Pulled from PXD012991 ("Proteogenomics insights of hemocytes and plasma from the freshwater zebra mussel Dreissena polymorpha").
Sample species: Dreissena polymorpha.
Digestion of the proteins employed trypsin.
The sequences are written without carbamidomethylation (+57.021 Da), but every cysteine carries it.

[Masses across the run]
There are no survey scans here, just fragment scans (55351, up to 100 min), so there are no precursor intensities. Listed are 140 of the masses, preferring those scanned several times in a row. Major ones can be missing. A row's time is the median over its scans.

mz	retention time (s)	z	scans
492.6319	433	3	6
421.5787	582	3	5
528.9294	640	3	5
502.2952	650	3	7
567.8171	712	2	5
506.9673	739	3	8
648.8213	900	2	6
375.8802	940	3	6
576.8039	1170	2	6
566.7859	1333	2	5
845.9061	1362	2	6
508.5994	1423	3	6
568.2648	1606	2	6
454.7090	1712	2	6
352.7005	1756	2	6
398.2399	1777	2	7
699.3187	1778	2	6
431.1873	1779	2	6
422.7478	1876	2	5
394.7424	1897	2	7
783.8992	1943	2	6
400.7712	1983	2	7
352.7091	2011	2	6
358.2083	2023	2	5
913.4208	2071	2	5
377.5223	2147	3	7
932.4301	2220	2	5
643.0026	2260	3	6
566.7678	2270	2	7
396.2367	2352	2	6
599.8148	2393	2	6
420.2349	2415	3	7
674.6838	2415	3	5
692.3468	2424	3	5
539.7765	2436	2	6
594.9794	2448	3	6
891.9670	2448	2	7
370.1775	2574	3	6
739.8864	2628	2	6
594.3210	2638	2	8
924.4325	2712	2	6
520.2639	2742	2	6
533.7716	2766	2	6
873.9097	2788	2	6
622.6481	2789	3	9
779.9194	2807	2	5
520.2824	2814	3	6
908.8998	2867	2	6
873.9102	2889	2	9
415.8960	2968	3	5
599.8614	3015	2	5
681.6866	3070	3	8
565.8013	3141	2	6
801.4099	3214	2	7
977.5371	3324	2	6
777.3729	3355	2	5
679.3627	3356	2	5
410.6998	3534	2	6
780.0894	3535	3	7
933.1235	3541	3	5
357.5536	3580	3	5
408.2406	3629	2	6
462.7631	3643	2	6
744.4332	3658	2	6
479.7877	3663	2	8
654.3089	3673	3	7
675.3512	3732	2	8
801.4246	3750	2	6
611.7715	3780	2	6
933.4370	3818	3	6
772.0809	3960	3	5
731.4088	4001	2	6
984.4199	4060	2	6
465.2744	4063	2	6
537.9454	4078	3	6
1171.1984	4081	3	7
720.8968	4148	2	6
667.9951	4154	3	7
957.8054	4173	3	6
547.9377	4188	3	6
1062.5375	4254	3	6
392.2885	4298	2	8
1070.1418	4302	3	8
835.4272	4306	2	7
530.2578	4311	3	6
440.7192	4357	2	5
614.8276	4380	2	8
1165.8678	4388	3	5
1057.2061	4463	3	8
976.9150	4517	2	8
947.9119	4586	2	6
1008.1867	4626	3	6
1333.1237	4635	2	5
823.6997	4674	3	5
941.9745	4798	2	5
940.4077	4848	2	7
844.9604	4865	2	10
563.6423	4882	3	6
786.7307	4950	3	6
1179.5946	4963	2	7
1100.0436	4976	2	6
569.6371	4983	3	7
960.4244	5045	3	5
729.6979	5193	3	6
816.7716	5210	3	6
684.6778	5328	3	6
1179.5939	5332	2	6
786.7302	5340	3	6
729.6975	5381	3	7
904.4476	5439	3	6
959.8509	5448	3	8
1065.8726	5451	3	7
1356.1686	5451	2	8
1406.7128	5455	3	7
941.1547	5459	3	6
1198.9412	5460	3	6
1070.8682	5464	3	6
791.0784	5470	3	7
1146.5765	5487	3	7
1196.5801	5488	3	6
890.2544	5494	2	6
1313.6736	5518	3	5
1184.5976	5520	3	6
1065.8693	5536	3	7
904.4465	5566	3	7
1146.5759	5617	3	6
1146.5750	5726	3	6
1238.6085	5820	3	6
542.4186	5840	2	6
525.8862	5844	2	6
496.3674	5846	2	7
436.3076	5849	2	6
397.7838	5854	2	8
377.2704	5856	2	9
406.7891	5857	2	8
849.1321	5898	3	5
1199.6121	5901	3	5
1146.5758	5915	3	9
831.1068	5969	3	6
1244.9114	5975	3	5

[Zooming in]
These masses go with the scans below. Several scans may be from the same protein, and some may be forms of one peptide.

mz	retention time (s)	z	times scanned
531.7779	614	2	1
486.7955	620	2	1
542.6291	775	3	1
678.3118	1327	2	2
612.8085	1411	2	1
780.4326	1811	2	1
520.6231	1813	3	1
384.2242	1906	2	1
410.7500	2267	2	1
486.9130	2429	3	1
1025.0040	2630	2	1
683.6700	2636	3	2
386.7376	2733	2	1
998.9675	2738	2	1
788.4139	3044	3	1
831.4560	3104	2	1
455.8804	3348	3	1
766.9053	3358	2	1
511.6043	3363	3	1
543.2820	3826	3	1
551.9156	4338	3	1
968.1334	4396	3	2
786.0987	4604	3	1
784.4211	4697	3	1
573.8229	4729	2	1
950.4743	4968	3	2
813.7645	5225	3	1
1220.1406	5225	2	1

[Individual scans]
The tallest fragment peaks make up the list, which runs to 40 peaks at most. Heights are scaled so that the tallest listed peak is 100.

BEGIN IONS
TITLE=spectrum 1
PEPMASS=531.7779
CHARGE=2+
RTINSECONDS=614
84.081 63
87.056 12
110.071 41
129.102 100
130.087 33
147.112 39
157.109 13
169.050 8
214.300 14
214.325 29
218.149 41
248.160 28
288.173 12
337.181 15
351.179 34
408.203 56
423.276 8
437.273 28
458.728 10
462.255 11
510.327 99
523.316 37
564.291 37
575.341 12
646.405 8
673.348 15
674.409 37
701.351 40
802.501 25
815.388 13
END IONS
Candidate: RPFYHNTK (prob. 70%) / another sequence or form (prob. 30%)
Source protein: Uncharacterized protein (DPMN_059917, A0A9D4HH28), if the peptide is right
Peak identities: [(129.102, "y1-H2O+"), (84.081, "imm K-NH3"), (408.203, "b6++"), (110.071, "imm H"), (701.351, "b5+"), (147.112, "y1+"), (564.291, "b4+"), (351.179, "b5++"), (130.087, "y1-NH3+"), (248.160, "y2+"), (815.388, "b6+"), (87.056, "imm N"), (458.728, "b7++")]

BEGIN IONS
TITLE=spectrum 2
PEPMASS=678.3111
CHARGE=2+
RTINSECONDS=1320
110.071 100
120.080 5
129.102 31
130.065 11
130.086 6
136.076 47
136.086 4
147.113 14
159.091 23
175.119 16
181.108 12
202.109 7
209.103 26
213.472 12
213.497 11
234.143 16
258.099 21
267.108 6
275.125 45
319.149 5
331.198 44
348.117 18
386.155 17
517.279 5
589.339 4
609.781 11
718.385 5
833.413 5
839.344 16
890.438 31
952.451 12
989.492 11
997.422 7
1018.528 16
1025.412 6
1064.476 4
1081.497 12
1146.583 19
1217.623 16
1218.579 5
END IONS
Candidate: HHEGYTNWPSK (prob. 99%)
Source protein: alpha-L-fucosidase (DPMN_005268, A0A9D4MPY1)
Peak identities: [(110.071, "imm H"), (136.076, "imm Y"), (275.125, "b2+"), (331.198, "y3+"), (129.102, "y1-H2O+"), (159.091, "imm W"), (386.155, "b3-H2O+"), (839.344, "b7+"), (234.143, "y2+"), (147.113, "y1+"), (952.451, "y8+"), (1081.497, "y9+"), (609.781, "y10++"), (997.422, "a8+"), (130.086, "y1-NH3+"), (1025.412, "b8+"), (267.108, "internal-HE"), (517.279, "y4+"), (1064.476, "y9-NH3+")]

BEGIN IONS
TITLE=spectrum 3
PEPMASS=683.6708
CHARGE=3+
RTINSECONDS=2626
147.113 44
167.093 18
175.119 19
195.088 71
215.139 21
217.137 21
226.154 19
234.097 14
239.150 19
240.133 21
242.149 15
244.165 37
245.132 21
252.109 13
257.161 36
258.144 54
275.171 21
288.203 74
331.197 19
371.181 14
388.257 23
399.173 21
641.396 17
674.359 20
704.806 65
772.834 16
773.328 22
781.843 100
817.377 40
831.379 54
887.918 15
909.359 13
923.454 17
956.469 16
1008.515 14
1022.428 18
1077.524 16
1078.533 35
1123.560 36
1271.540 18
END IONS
Candidate: HGGFLTCSDRYNPGVLQK (prob. 99%)
Source protein: alpha-L-fucosidase (DPMN_005268, A0A9D4MPY1)
Peak identities: [(781.843, "b14++"), (195.088, "b2+"), (704.806, "b12++"), (831.379, "b15++"), (258.144, "y2-NH3+"), (147.113, "y1+"), (244.165, "y4++"), (257.161, "y2-H2O+"), (388.257, "y3+"), (215.139, "internal-LT"), (275.171, "y2+"), (399.173, "b4+"), (167.093, "a2+"), (641.396, "y6+"), (956.469, "y17++"), (772.834, "b14-H2O++"), (887.918, "b16++"), (242.149, "internal-LQ"), (234.097, "b3-H2O+"), (371.181, "a4+"), (252.109, "b3+")]

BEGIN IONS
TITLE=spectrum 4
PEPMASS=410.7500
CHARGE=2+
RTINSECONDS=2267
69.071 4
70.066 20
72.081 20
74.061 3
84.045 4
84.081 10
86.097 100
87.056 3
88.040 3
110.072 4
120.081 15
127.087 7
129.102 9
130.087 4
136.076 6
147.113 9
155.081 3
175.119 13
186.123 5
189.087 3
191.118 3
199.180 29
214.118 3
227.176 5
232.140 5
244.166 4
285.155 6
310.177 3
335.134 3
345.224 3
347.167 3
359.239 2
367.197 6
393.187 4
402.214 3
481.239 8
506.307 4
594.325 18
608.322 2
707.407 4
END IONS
Candidate: IIINGYK (prob. 99%)
Source protein: Obg-like ATPase 1 (DPMN_128752, A0A9D4H1F8)
Peak identities: [(86.097, "imm L/I"), (199.180, "a2+"), (594.325, "y5+"), (84.081, "imm K-NH3"), (129.102, "y1-H2O+"), (147.113, "y1+"), (481.239, "y4+"), (136.076, "imm Y"), (285.155, "internal-ING"), (367.197, "y3+"), (227.176, "b2+"), (130.087, "y1-NH3+"), (707.407, "y6+"), (87.056, "imm N"), (335.134, "internal-NGY"), (310.177, "y2+")]

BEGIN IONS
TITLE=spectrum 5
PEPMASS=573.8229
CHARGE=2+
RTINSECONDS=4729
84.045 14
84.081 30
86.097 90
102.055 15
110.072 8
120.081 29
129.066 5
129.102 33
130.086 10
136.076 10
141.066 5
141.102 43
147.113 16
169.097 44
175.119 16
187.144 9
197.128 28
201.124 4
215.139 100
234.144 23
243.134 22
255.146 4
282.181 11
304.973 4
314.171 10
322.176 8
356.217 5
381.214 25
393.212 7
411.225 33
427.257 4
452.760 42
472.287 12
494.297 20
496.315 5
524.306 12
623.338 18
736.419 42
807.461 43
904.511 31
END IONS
Candidate: ELPALEIFSK (prob. 99%)
Source protein: Uncharacterized protein (DPMN_176534, A0A9D4E731)
Peak identities: [(215.139, "a2+"), (86.097, "imm L/I"), (169.097, "internal-PA"), (141.102, "internal-PA-CO"), (807.461, "y7+"), (452.760, "y8++"), (736.419, "y6+"), (411.225, "b4+"), (129.102, "y1-H2O+"), (904.511, "y8+"), (84.081, "imm K-NH3"), (120.081, "imm F"), (381.214, "y3+"), (234.144, "y2+"), (243.134, "b2+"), (494.297, "y4+"), (623.338, "y5+"), (147.113, "y1+"), (102.055, "a1+"), (84.045, "imm E-H2O"), (524.306, "b5+"), (282.181, "internal-LPA"), (314.171, "internal-ALE"), (130.086, "y1-NH3+"), (322.176, "b3-H2O+"), (393.212, "b4-H2O+"), (356.217, "internal-LEI"), (496.315, "a5+"), (427.257, "internal-ALEI")]

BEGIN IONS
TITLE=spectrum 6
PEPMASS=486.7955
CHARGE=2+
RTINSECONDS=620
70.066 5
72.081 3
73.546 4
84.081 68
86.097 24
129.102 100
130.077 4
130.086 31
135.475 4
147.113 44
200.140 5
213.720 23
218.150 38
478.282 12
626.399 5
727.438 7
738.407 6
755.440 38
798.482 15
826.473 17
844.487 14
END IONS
Candidate: no peptide assigned

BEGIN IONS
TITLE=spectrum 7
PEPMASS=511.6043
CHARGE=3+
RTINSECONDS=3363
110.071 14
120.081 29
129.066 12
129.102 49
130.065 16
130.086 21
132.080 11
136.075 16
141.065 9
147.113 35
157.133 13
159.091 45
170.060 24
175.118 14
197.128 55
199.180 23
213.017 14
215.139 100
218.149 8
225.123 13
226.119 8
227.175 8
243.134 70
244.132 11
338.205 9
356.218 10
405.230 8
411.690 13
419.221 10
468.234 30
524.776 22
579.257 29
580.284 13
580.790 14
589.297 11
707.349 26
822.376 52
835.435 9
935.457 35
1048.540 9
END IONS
Candidate: ELLEILDKCNGTK (prob. 99%)
Source protein: Vacuolar protein sorting-associated protein 33A (DPMN_009494, A0A9D4MY64)
Peak identities: [(215.139, "a2+"), (243.134, "b2+"), (822.376, "y7+"), (129.102, "y1-H2O+"), (147.113, "y1+"), (935.457, "y8+"), (468.234, "y8++"), (579.257, "y5+"), (707.349, "y6+"), (199.180, "internal-LL-CO"), (524.776, "y9++"), (130.086, "y1-NH3+"), (225.123, "b2-H2O+"), (411.690, "y7++"), (589.297, "y10++"), (356.218, "b3+"), (419.221, "y4+"), (1048.540, "y9+"), (338.205, "b3-H2O+"), (227.175, "internal-LL")]

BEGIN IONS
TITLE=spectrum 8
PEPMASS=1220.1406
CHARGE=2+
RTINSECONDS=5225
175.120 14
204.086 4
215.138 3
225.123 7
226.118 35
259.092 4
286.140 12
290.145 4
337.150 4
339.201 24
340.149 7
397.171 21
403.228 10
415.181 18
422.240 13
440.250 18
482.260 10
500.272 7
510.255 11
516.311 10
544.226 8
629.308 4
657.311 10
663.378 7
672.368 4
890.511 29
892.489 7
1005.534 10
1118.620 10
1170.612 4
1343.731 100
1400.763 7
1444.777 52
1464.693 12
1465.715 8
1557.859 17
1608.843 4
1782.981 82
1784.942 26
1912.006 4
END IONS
Candidate: ELDGLEPQITPQIDNLFIIDR (prob. 99%)
Source protein: Vacuolar protein sorting-associated protein 33A (DPMN_009494, A0A9D4MY64)
Peak identities: [(1343.731, "y11+"), (1782.981, "y15+"), (1444.777, "y12+"), (226.118, "internal-PQ"), (890.511, "y7+"), (339.201, "internal-PQI"), (397.171, "b4-H2O+"), (440.250, "internal-PQIT"), (415.181, "b4+"), (1557.859, "y13+"), (175.120, "y1+"), (286.140, "internal-LDG"), (510.255, "b5-H2O+"), (1005.534, "y8+"), (403.228, "y3+"), (657.311, "b6+"), (1118.620, "y9+"), (516.311, "y4+"), (225.123, "b2-H2O+"), (340.149, "b3-H2O+"), (663.378, "y5+"), (290.145, "y2+"), (629.308, "a6+"), (1912.006, "y16+"), (672.368, "y11++"), (215.138, "a2+")]

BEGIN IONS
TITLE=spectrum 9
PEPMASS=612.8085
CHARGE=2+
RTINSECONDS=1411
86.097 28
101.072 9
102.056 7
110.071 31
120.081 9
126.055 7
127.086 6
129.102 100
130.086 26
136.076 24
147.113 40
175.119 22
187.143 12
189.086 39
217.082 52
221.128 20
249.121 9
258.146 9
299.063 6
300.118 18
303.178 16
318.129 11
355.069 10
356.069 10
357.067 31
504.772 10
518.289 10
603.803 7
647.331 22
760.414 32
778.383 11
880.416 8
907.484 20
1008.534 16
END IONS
Candidate: SETFLEKNEK (prob. 99%)
Source protein: Glutathione S-transferase (DPMN_017970, A0A9D4S7Y8)
Peak identities: [(129.102, "y1-H2O+"), (217.082, "b2+"), (147.113, "y1+"), (189.086, "a2+"), (760.414, "y6+"), (86.097, "imm L/I"), (130.086, "y1-NH3+"), (647.331, "y5+"), (221.128, "internal-TF-CO"), (907.484, "y7+"), (300.118, "b3-H2O+"), (1008.534, "y8+"), (318.129, "b3+"), (504.772, "y8++"), (518.289, "y4+"), (249.121, "internal-TF"), (120.081, "imm F"), (258.146, "y2-H2O+"), (603.803, "prec-H2O++"), (102.056, "imm E")]

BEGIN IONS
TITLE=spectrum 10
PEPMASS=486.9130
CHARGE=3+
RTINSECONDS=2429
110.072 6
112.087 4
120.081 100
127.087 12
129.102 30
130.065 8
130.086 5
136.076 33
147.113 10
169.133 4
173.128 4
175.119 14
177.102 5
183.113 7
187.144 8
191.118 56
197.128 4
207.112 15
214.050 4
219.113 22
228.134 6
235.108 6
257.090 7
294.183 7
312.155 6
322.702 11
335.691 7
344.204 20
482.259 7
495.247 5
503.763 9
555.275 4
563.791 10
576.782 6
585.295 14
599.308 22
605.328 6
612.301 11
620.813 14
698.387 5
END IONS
Candidate: none found

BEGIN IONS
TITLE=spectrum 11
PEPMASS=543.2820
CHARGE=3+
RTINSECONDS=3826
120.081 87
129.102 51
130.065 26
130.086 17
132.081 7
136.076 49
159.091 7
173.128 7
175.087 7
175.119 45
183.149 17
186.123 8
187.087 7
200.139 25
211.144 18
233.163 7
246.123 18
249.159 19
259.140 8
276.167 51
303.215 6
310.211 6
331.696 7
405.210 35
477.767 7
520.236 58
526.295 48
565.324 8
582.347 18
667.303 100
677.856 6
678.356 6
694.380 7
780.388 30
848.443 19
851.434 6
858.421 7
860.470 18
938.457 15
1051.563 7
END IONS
Candidate: VGKEYISALFDETR (prob. 99%)
Source protein: Peptidase M16 C-terminal domain-containing protein (DPMN_154499, A0A9D4J5S5)
Peak identities: [(667.303, "y5+"), (120.081, "imm F"), (520.236, "y4+"), (276.167, "y2+"), (129.102, "a2+"), (136.076, "imm Y"), (175.119, "y1+"), (405.210, "y3+"), (780.388, "y6+"), (848.443, "b8+"), (938.457, "y8+"), (259.140, "y2-NH3+"), (186.123, "internal-GK"), (851.434, "y7+")]

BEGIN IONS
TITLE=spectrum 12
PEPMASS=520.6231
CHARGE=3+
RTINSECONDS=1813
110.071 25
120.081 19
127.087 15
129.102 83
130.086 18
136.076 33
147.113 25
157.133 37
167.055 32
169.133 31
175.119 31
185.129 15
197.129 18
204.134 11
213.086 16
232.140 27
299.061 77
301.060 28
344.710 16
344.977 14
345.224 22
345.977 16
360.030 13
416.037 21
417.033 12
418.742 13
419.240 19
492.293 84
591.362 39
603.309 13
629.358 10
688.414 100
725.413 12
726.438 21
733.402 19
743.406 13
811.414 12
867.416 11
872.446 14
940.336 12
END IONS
Candidate: KKAEATNEPVFLGR (prob. 99%)
Source protein: Obg-like ATPase 1 (DPMN_128752, A0A9D4H1F8)
Peak identities: [(688.414, "y6+"), (492.293, "y4+"), (129.102, "b2++"), (591.362, "y5+"), (169.133, "internal-PV-CO"), (175.119, "y1+"), (232.140, "y2+"), (345.224, "y3+"), (120.081, "imm F"), (197.129, "internal-PV"), (344.710, "y6++"), (872.446, "b8+"), (743.406, "b7+"), (629.358, "b6+")]

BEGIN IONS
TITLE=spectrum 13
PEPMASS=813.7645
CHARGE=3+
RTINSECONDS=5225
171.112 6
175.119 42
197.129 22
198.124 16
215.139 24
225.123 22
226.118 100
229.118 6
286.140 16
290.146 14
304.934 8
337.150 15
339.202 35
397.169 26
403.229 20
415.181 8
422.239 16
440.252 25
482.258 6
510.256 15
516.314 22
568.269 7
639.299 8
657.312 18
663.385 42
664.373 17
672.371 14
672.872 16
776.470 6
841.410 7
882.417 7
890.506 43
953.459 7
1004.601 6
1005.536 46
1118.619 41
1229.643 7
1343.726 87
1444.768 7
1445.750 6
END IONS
The same neutral mass as scan 8, at another charge and at about the same time. Shared peaks include that scan's y4+, y5+, y7+, y8+, y9+, y11+, y11++ and y12+.
Candidate: ELDGLEPQITPQIDNLFIIDR (prob. 99%)
Source protein: Vacuolar protein sorting-associated protein 33A (DPMN_009494, A0A9D4MY64)
Peak identities: [(226.118, "internal-PQ"), (1343.726, "y11+"), (1005.536, "y8+"), (890.506, "y7+"), (663.385, "y5+"), (175.119, "y1+"), (1118.619, "y9+"), (339.202, "internal-PQI"), (397.169, "b4-H2O+"), (440.252, "internal-PQIT"), (215.139, "a2+"), (516.314, "y4+"), (225.123, "b2-H2O+"), (403.229, "y3+"), (657.312, "b6+"), (672.872, "y11++ iso1"), (286.140, "internal-LDG"), (198.124, "internal-PQ-CO"), (510.256, "b5-H2O+"), (672.371, "y11++"), (290.146, "y2+"), (639.299, "b6-H2O+"), (415.181, "b4+"), (882.417, "b8+"), (1444.768, "y12+"), (1229.643, "y10-NH3+"), (568.269, "internal-PQIDN"), (229.118, "internal-LD"), (171.112, "internal-GL"), (776.470, "y6+")]

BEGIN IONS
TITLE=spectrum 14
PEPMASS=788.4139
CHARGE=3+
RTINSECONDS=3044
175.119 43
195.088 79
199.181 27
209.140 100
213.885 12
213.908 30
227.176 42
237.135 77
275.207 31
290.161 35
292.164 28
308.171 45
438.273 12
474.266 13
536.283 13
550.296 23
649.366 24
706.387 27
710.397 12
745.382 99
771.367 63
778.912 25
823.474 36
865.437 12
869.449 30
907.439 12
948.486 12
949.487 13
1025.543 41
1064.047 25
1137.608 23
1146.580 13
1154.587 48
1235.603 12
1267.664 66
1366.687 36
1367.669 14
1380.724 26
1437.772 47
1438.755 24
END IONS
Candidate: HVGELLGYKNDSQLEELYKK (prob. 90%)
Source protein: Eukaryotic translation initiation factor 2 subunit 1 (DPMN_091790, A0A9D4R116)
Peak identities: [(209.140, "a2+"), (237.135, "b2+"), (1366.687, "y11+"), (275.207, "y2+"), (869.449, "b8+"), (706.387, "b7+"), (1064.047, "y18++"), (649.366, "b6+"), (1137.608, "y9+"), (536.283, "b5+"), (1235.603, "y10-NH3+"), (438.273, "y3+")]
Probably mixed in: HGLLESDIHVLGER [z=2] - y1+ 175.119, b2+ 195.088, b3+ 308.171, y4+ 474.266, b5+ 550.296, y6+ 710.397, y7+ 823.474, b8+ 865.437, y9+ 1025.543, y11+ 1267.664, y13+ 1437.772

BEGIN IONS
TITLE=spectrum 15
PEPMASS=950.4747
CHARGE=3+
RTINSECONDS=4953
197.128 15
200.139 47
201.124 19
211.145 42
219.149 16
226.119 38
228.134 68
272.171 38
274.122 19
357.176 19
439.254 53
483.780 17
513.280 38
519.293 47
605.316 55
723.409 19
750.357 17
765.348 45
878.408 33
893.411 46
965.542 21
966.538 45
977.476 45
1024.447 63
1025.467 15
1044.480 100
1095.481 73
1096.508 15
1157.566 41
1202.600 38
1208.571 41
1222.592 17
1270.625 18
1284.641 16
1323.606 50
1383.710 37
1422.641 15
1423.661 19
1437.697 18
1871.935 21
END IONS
Candidate: NLEAANQHVPQPLLDLAMQCPWFR via the M+1 peak (prob. 99%)
Source protein: RNA helicase (DPMN_063056, A0A9D4C9S8)
Peak identities: [(1095.481, "y8+"), (228.134, "b2+"), (1024.447, "y7+"), (605.316, "y4+"), (439.254, "internal-PLLD"), (1323.606, "y10+"), (200.139, "a2+"), (893.411, "y6+"), (977.476, "b9+"), (765.348, "y5+"), (211.145, "internal-PL"), (1208.571, "y9+"), (1202.600, "b11+"), (226.119, "internal-PQ"), (878.408, "b8+"), (1871.935, "y15+"), (357.176, "b3+"), (197.128, "internal-VP")]

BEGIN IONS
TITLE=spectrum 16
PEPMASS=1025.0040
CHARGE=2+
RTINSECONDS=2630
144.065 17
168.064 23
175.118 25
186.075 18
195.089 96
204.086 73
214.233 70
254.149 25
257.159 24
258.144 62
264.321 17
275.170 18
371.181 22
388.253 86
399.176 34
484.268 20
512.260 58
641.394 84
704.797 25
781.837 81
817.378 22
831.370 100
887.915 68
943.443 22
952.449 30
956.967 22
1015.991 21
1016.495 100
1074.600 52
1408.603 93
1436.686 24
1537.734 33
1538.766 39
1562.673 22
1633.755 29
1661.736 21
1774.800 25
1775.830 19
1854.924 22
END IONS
The same neutral mass as scan 3, at another charge and at about the same time. The peaks in common include scan 3's b4+, b12++, b14++, b15++, b16++, y2+, y3+ and y6+.
Candidate: HGGFLTCSDRYNPGVLQK (prob. 99%)
Source protein: alpha-L-fucosidase (DPMN_005268, A0A9D4MPY1)
Peak identities: [(1016.495, "prec-NH3++"), (831.370, "b15++"), (195.089, "b2+"), (1408.603, "b12+"), (388.253, "y3+"), (641.394, "y6+"), (781.837, "b14++"), (887.915, "b16++"), (258.144, "y2-NH3+"), (512.260, "b5+"), (1074.600, "y9+"), (399.176, "b4+"), (1537.734, "y13+"), (1633.755, "a15+"), (704.797, "b12++"), (254.149, "internal-PGV"), (1436.686, "y12+"), (257.159, "y2-H2O+"), (943.443, "b17-NH3++"), (1854.924, "y16+"), (1562.673, "b14+"), (371.181, "a4+"), (1015.991, "prec-H2O++"), (1661.736, "b15+"), (275.170, "y2+")]

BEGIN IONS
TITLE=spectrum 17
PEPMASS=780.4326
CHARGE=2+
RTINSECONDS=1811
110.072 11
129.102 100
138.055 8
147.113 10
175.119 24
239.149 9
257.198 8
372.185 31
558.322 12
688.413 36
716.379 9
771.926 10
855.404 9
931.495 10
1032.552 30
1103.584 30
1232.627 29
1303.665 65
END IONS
Candidate: KKAEATNEPVFLGR (prob. 99%)
Source protein: Obg-like ATPase 1 (DPMN_128752, A0A9D4H1F8)
Peak identities: [(1303.665, "y12+"), (688.413, "y6+"), (1103.584, "y10+"), (1032.552, "y9+"), (1232.627, "y11+"), (175.119, "y1+"), (931.495, "y8+"), (716.379, "y13++"), (257.198, "b2+")]

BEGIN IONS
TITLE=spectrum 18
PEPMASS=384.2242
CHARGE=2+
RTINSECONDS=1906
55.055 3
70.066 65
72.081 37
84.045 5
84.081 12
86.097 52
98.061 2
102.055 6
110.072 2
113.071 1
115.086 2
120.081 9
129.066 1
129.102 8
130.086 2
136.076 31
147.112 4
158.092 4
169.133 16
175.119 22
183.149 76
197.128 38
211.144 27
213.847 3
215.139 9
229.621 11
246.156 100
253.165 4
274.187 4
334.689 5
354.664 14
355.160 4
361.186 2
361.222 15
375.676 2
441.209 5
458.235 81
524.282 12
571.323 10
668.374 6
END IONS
Candidate: VPIPDAR (prob. 99%)
Source protein: Obg-like ATPase 1 (DPMN_128752, A0A9D4H1F8)
Peak identities: [(246.156, "y2+"), (458.235, "y4+"), (183.149, "internal-PI-CO"), (70.066, "imm P"), (86.097, "imm L/I"), (197.128, "b2+"), (72.081, "imm V"), (211.144, "internal-PI"), (175.119, "y1+"), (169.133, "a2+"), (229.621, "y4++"), (571.323, "y5+"), (668.374, "y6+"), (441.209, "y4-NH3+"), (334.689, "y6++"), (158.092, "y1-NH3+"), (361.186, "y3+")]

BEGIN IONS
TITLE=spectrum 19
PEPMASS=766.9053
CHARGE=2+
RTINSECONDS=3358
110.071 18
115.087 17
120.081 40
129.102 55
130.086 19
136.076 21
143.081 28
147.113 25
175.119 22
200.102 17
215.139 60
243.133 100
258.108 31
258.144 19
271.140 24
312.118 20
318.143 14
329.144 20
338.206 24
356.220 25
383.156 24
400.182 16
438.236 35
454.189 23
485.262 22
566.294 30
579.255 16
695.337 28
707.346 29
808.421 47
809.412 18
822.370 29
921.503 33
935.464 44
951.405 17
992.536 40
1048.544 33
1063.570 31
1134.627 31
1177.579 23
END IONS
The same neutral mass as scan 7, at another charge and at about the same time. The peaks in common include scan 7's b2+, b3+, y1+, y5+, y6+, y7+, y8+ and y9+.
Candidate: ELLEILDKCNGTK (prob. 99%)
Source protein: Vacuolar protein sorting-associated protein 33A (DPMN_009494, A0A9D4MY64)
Peak identities: [(243.133, "b2+"), (215.139, "a2+"), (129.102, "y1-H2O+"), (935.464, "y8+"), (1048.544, "y9+"), (707.346, "y6+"), (822.370, "y7+"), (147.113, "y1+"), (356.220, "b3+"), (338.206, "b3-H2O+"), (1177.579, "y10+"), (485.262, "b4+"), (130.086, "y1-NH3+"), (579.255, "y5+")]
Probably mixed in: AAQEAAAIIEQYQK [z=2] - b2+ 143.081, b3+ 271.140, b4+ 400.182, y3+ 438.236, y4+ 566.294, y5+ 695.337, y6+ 808.421, y7+ 921.503, y8+ 992.536, y9+ 1063.570

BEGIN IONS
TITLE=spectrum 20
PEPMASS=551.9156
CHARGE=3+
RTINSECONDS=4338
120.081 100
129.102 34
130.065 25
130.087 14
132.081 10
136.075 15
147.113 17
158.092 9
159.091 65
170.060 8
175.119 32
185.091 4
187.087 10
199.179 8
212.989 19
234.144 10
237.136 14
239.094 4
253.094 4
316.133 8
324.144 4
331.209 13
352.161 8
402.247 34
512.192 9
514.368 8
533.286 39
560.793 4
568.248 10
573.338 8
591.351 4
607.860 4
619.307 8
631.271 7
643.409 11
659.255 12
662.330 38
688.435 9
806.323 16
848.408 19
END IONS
Candidate: VHDCFFWEMAGVR (prob. 99%)
Source protein: Uncharacterized protein (DPMN_025763, A0A9D4LS31)
Peak identities: [(120.081, "imm F"), (159.091, "imm W"), (533.286, "y5+"), (662.330, "y6+"), (402.247, "y4+"), (175.119, "y1+"), (848.408, "y7+"), (806.323, "b6+"), (237.136, "b2+"), (331.209, "y3+"), (659.255, "b5+"), (158.092, "y1-NH3+"), (512.192, "b4+"), (352.161, "b3+"), (253.094, "internal-HD")]

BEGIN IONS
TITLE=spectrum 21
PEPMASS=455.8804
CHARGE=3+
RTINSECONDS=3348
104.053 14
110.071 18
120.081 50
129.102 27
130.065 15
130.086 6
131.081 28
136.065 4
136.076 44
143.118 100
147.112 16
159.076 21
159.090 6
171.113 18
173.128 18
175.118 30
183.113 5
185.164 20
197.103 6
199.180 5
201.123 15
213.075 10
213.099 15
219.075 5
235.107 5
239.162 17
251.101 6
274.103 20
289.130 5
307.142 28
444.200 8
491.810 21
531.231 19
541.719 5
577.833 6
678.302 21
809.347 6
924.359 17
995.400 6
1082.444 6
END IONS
Candidate: GLLSADMFSHCK (prob. 99%)
Source protein: D-isomer specific 2-hydroxyacid dehydrogenase NAD-binding domain-containing protein (DPMN_179225, A0A9D4ECE6)
Peak identities: [(143.118, "a2+"), (120.081, "imm F"), (307.142, "y2+"), (131.081, "internal-SA-CO"), (129.102, "y1-H2O+"), (678.302, "y5+"), (159.076, "internal-SA"), (274.103, "internal-SAD"), (531.231, "y4+"), (110.071, "imm H"), (171.113, "b2+"), (173.128, "internal-LS-CO"), (924.359, "y7+"), (147.112, "y1+"), (201.123, "internal-LS"), (104.053, "imm M"), (444.200, "y3+"), (809.347, "y6+"), (995.400, "y8+"), (130.086, "y1-NH3+"), (1082.444, "y9+"), (183.113, "internal-LS-H2O"), (541.719, "y9++"), (289.130, "y2-H2O+"), (235.107, "internal-FS")]

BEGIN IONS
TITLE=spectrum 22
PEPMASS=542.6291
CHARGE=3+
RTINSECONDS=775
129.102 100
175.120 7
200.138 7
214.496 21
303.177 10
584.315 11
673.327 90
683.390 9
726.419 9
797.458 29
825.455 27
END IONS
Candidate: RAPSTAVAAKPSGEQR (prob. 90%)
Source protein: RIIa domain-containing protein (DPMN_074189, A0A9D3YI53)
Peak identities: [(673.327, "y6+"), (797.458, "a9+"), (825.455, "b9+"), (584.315, "b6+"), (303.177, "y2+"), (683.390, "b7+"), (175.120, "y1+"), (200.138, "internal-AK")]

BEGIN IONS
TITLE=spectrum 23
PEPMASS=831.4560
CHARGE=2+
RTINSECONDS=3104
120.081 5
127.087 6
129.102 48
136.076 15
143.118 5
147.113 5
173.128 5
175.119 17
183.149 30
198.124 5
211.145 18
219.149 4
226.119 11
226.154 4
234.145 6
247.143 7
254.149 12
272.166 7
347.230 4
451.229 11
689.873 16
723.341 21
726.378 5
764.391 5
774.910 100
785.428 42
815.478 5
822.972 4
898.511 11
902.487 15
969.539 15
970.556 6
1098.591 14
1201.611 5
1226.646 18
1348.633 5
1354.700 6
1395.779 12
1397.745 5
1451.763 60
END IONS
Candidate: LPPQQEALPQLSQGR (prob. 99%)
Source protein: Uncharacterized protein (DPMN_059917, A0A9D4HH28)
Peak identities: [(774.910, "y14++"), (1451.763, "y13+"), (785.428, "y7+"), (183.149, "a2+"), (1226.646, "y11+"), (211.145, "b2+"), (175.119, "y1+"), (969.539, "y9+"), (1098.591, "y10+"), (451.229, "internal-PPQQ"), (898.511, "y8+"), (226.119, "internal-PQ"), (1354.700, "y12+"), (198.124, "internal-PQ-CO"), (726.378, "y13++"), (764.391, "b7+")]

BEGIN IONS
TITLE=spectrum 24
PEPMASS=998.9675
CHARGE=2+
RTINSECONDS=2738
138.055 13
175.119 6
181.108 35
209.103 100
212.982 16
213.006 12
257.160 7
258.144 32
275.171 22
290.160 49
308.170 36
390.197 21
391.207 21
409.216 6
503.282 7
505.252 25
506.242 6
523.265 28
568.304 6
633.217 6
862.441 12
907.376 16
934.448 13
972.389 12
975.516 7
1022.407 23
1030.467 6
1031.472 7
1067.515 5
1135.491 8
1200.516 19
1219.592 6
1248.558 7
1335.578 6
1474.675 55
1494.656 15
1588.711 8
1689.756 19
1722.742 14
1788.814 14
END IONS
Candidate: HAVTNPELLDECDIDQK (prob. 99%)
Source protein: Eukaryotic translation initiation factor 2 subunit 1 (DPMN_091790, A0A9D4R116)
Peak identities: [(209.103, "b2+"), (1474.675, "y12+"), (290.160, "b3-H2O+"), (308.170, "b3+"), (181.108, "a2+"), (258.144, "y2-NH3+"), (523.265, "b5+"), (505.252, "b5-H2O+"), (1022.407, "y8+"), (275.171, "y2+"), (390.197, "y3+"), (391.207, "b4-H2O+"), (1689.756, "y14+"), (907.376, "y7+"), (1494.656, "b13+"), (1722.742, "b15+"), (1788.814, "y15+"), (862.441, "b8+"), (1588.711, "y13+"), (1135.491, "y9+"), (503.282, "y4+"), (975.516, "b9+"), (257.160, "y2-H2O+"), (1248.558, "y10+"), (409.216, "b4+"), (1219.592, "b11+"), (506.242, "b5-NH3+")]

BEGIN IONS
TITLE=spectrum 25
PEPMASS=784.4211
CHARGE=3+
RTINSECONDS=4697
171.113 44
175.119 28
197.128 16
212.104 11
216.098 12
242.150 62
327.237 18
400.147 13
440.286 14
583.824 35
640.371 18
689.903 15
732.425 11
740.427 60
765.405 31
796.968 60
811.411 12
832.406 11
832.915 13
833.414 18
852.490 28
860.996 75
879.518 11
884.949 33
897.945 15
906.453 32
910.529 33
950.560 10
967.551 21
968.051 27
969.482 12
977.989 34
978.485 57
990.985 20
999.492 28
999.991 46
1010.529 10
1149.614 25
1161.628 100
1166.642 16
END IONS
Candidate: DSNTNVQITVIPWIVRPNER (prob. 90%)
Source protein: Uncharacterized protein (DPMN_037632, A0A9D4MDX9)
Peak identities: [(860.996, "y14++"), (796.968, "y13++"), (740.427, "y12++"), (583.824, "y9++"), (910.529, "y15++"), (175.119, "y1+"), (852.490, "y14-NH3++"), (968.051, "y16++ iso1"), (1149.614, "y9-NH3+"), (967.551, "y16++"), (640.371, "y10++"), (1166.642, "y9+"), (689.903, "y11++"), (400.147, "b4-H2O+")]

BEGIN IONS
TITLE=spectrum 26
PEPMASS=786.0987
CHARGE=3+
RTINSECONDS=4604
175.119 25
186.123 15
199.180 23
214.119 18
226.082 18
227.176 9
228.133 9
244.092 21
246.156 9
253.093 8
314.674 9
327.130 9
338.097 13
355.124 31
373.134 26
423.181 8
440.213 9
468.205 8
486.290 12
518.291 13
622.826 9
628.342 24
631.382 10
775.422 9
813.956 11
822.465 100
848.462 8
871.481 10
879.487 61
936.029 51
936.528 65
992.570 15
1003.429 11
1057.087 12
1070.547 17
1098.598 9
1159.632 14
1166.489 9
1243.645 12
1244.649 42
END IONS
Candidate: ENEILNPSSVQNIIYITRPR (prob. 90%)
Source protein: Vacuolar protein sorting-associated protein 33A (DPMN_009494, A0A9D4MY64)
Peak identities: [(822.465, "y14++"), (936.528, "y16++ iso1"), (879.487, "y15++"), (936.029, "y16++"), (355.124, "b3-H2O+"), (373.134, "b3+"), (175.119, "y1+"), (199.180, "internal-IL-CO"), (244.092, "b2+"), (226.082, "b2-H2O+"), (992.570, "y17++"), (1057.087, "y18++"), (813.956, "y14-NH3++"), (228.133, "internal-LN"), (227.176, "internal-IL"), (468.205, "b4-H2O+")]

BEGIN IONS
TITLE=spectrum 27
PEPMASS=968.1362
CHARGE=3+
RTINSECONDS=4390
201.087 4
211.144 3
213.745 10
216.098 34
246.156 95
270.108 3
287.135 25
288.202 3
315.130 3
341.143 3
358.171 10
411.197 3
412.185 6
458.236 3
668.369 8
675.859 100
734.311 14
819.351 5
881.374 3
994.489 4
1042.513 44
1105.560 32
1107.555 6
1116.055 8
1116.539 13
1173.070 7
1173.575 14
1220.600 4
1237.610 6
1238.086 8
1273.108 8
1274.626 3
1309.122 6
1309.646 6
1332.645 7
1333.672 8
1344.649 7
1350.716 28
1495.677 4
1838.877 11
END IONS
Relative to scan 18, this peptide measures about 2134.95 Da heavier. The peaks in common include that scan's y2+, y4+ and y6+.
Candidate: SQAAAENFPFCTIDPNESRVPIPDAR (prob. 90%)
Source protein: Obg-like ATPase 1 (DPMN_128752, A0A9D4H1F8)
Peak identities: [(675.859, "y12++"), (246.156, "y2+"), (1042.513, "y18++"), (216.098, "b2+"), (1350.716, "y12+"), (287.135, "b3+"), (1173.575, "y20++ iso1"), (358.171, "b4+"), (1116.055, "y19++"), (1333.672, "y12-NH3+"), (1273.108, "y22++"), (668.369, "y6+"), (1173.070, "y20++"), (412.185, "b5-NH3+"), (201.087, "internal-AE"), (458.236, "y4+"), (211.144, "internal-PI"), (411.197, "b5-H2O+"), (315.130, "internal-AEN"), (341.143, "b4-NH3+"), (270.108, "b3-NH3+")]

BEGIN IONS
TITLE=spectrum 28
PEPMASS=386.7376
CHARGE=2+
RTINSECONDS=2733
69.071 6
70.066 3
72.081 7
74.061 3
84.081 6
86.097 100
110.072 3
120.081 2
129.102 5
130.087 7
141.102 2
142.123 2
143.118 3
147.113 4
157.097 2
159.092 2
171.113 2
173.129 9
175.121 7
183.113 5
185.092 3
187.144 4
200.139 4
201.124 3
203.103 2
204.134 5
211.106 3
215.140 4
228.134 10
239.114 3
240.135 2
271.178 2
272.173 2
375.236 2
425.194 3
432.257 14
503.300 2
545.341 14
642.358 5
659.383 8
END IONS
Candidate: INLGSLR (prob. 90%)
Source protein: Vacuolar protein sorting-associated protein 33A (DPMN_009494, A0A9D4MY64)
Peak identities: [(86.097, "imm L/I"), (545.341, "y5+"), (432.257, "y4+"), (228.134, "b2+"), (173.129, "internal-SL-CO"), (659.383, "y6+"), (175.121, "y1+"), (642.358, "y6-NH3+"), (183.113, "internal-SL-H2O"), (200.139, "a2+"), (211.106, "b2-NH3+"), (201.124, "internal-SL"), (143.118, "internal-LG-CO"), (375.236, "y3+"), (171.113, "internal-LG"), (271.178, "y2-NH3+")]

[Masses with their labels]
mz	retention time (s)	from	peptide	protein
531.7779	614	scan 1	RPFYHNTK (uncertain)	Uncharacterized protein (A0A9D4HH28), if the peptide is right
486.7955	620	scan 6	unknown	-
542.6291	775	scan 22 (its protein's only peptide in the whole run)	RAPSTAVAAKPSGEQR	RIIa domain-containing protein (A0A9D3YI53) (rests on one peptide)
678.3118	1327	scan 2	HHEGYTNWPSK	alpha-L-fucosidase (A0A9D4MPY1)
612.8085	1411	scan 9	SETFLEKNEK	Glutathione S-transferase (A0A9D4S7Y8)
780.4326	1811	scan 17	KKAEATNEPVFLGR	Obg-like ATPase 1 (A0A9D4H1F8)
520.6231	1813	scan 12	KKAEATNEPVFLGR	Obg-like ATPase 1 (A0A9D4H1F8)
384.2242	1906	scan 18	VPIPDAR	Obg-like ATPase 1 (A0A9D4H1F8)
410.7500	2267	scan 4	IIINGYK	Obg-like ATPase 1 (A0A9D4H1F8)
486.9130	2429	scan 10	unknown	-
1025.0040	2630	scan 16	HGGFLTCSDRYNPGVLQK	alpha-L-fucosidase (A0A9D4MPY1)
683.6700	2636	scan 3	HGGFLTCSDRYNPGVLQK	alpha-L-fucosidase (A0A9D4MPY1)
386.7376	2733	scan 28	INLGSLR	Vacuolar protein sorting-associated protein 33A (A0A9D4MY64)
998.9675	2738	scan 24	HAVTNPELLDECDIDQK	Eukaryotic translation initiation factor 2 subunit 1 (A0A9D4R116)
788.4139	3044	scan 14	HVGELLGYKNDSQLEELYKK	Eukaryotic translation initiation factor 2 subunit 1 (A0A9D4R116)
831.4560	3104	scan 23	LPPQQEALPQLSQGR	Uncharacterized protein (A0A9D4HH28)
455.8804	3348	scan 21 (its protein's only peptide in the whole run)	GLLSADMFSHCK	D-isomer specific 2-hydroxyacid dehydrogenase NAD-binding domain-containing protein (A0A9D4ECE6) (rests on one peptide)
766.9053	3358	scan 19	ELLEILDKCNGTK	Vacuolar protein sorting-associated protein 33A (A0A9D4MY64)
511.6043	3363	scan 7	ELLEILDKCNGTK	Vacuolar protein sorting-associated protein 33A (A0A9D4MY64)
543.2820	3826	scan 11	VGKEYISALFDETR	Peptidase M16 C-terminal domain-containing protein (A0A9D4J5S5)
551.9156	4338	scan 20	VHDCFFWEMAGVR	Uncharacterized protein (A0A9D4LS31)
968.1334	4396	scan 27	SQAAAENFPFCTIDPNESRVPIPDAR	Obg-like ATPase 1 (A0A9D4H1F8)
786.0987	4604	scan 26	ENEILNPSSVQNIIYITRPR	Vacuolar protein sorting-associated protein 33A (A0A9D4MY64)
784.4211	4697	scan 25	DSNTNVQITVIPWIVRPNER	Uncharacterized protein (A0A9D4MDX9)
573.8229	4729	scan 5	ELPALEIFSK	Uncharacterized protein (A0A9D4E731)
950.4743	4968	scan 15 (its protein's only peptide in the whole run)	NLEAANQHVPQPLLDLAMQCPWFR via the M+1 peak	RNA helicase (A0A9D4C9S8) (rests on one peptide)
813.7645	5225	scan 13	ELDGLEPQITPQIDNLFIIDR	Vacuolar protein sorting-associated protein 33A (A0A9D4MY64)
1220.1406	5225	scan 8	ELDGLEPQITPQIDNLFIIDR	Vacuolar protein sorting-associated protein 33A (A0A9D4MY64)

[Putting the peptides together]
- Scans 2, 3 and 16: 2 peptides of alpha-L-fucosidase (DPMN_005268, A0A9D4MPY1). These scans cover residues 110-120 and 246-263 of its 302 residues.
- Scans 4, 12, 17, 18 and 27: 4 peptides of Obg-like ATPase 1 (DPMN_128752, A0A9D4H1F8). These scans cover residues 5-18, 45-70 and 294-300 of its 398 residues.
- Scans 7, 8, 13, 19, 26 and 28: 4 peptides of Vacuolar protein sorting-associated protein 33A (DPMN_009494, A0A9D4MY64). These scans cover residues 14-20, 26-38, 73-92 and 219-239 of its 457 residues.
- Scans 14 and 24: 2 peptides of Eukaryotic translation initiation factor 2 subunit 1 (DPMN_091790, A0A9D4R116). These scans cover residues 33-52 and 73-89 of its 248 residues.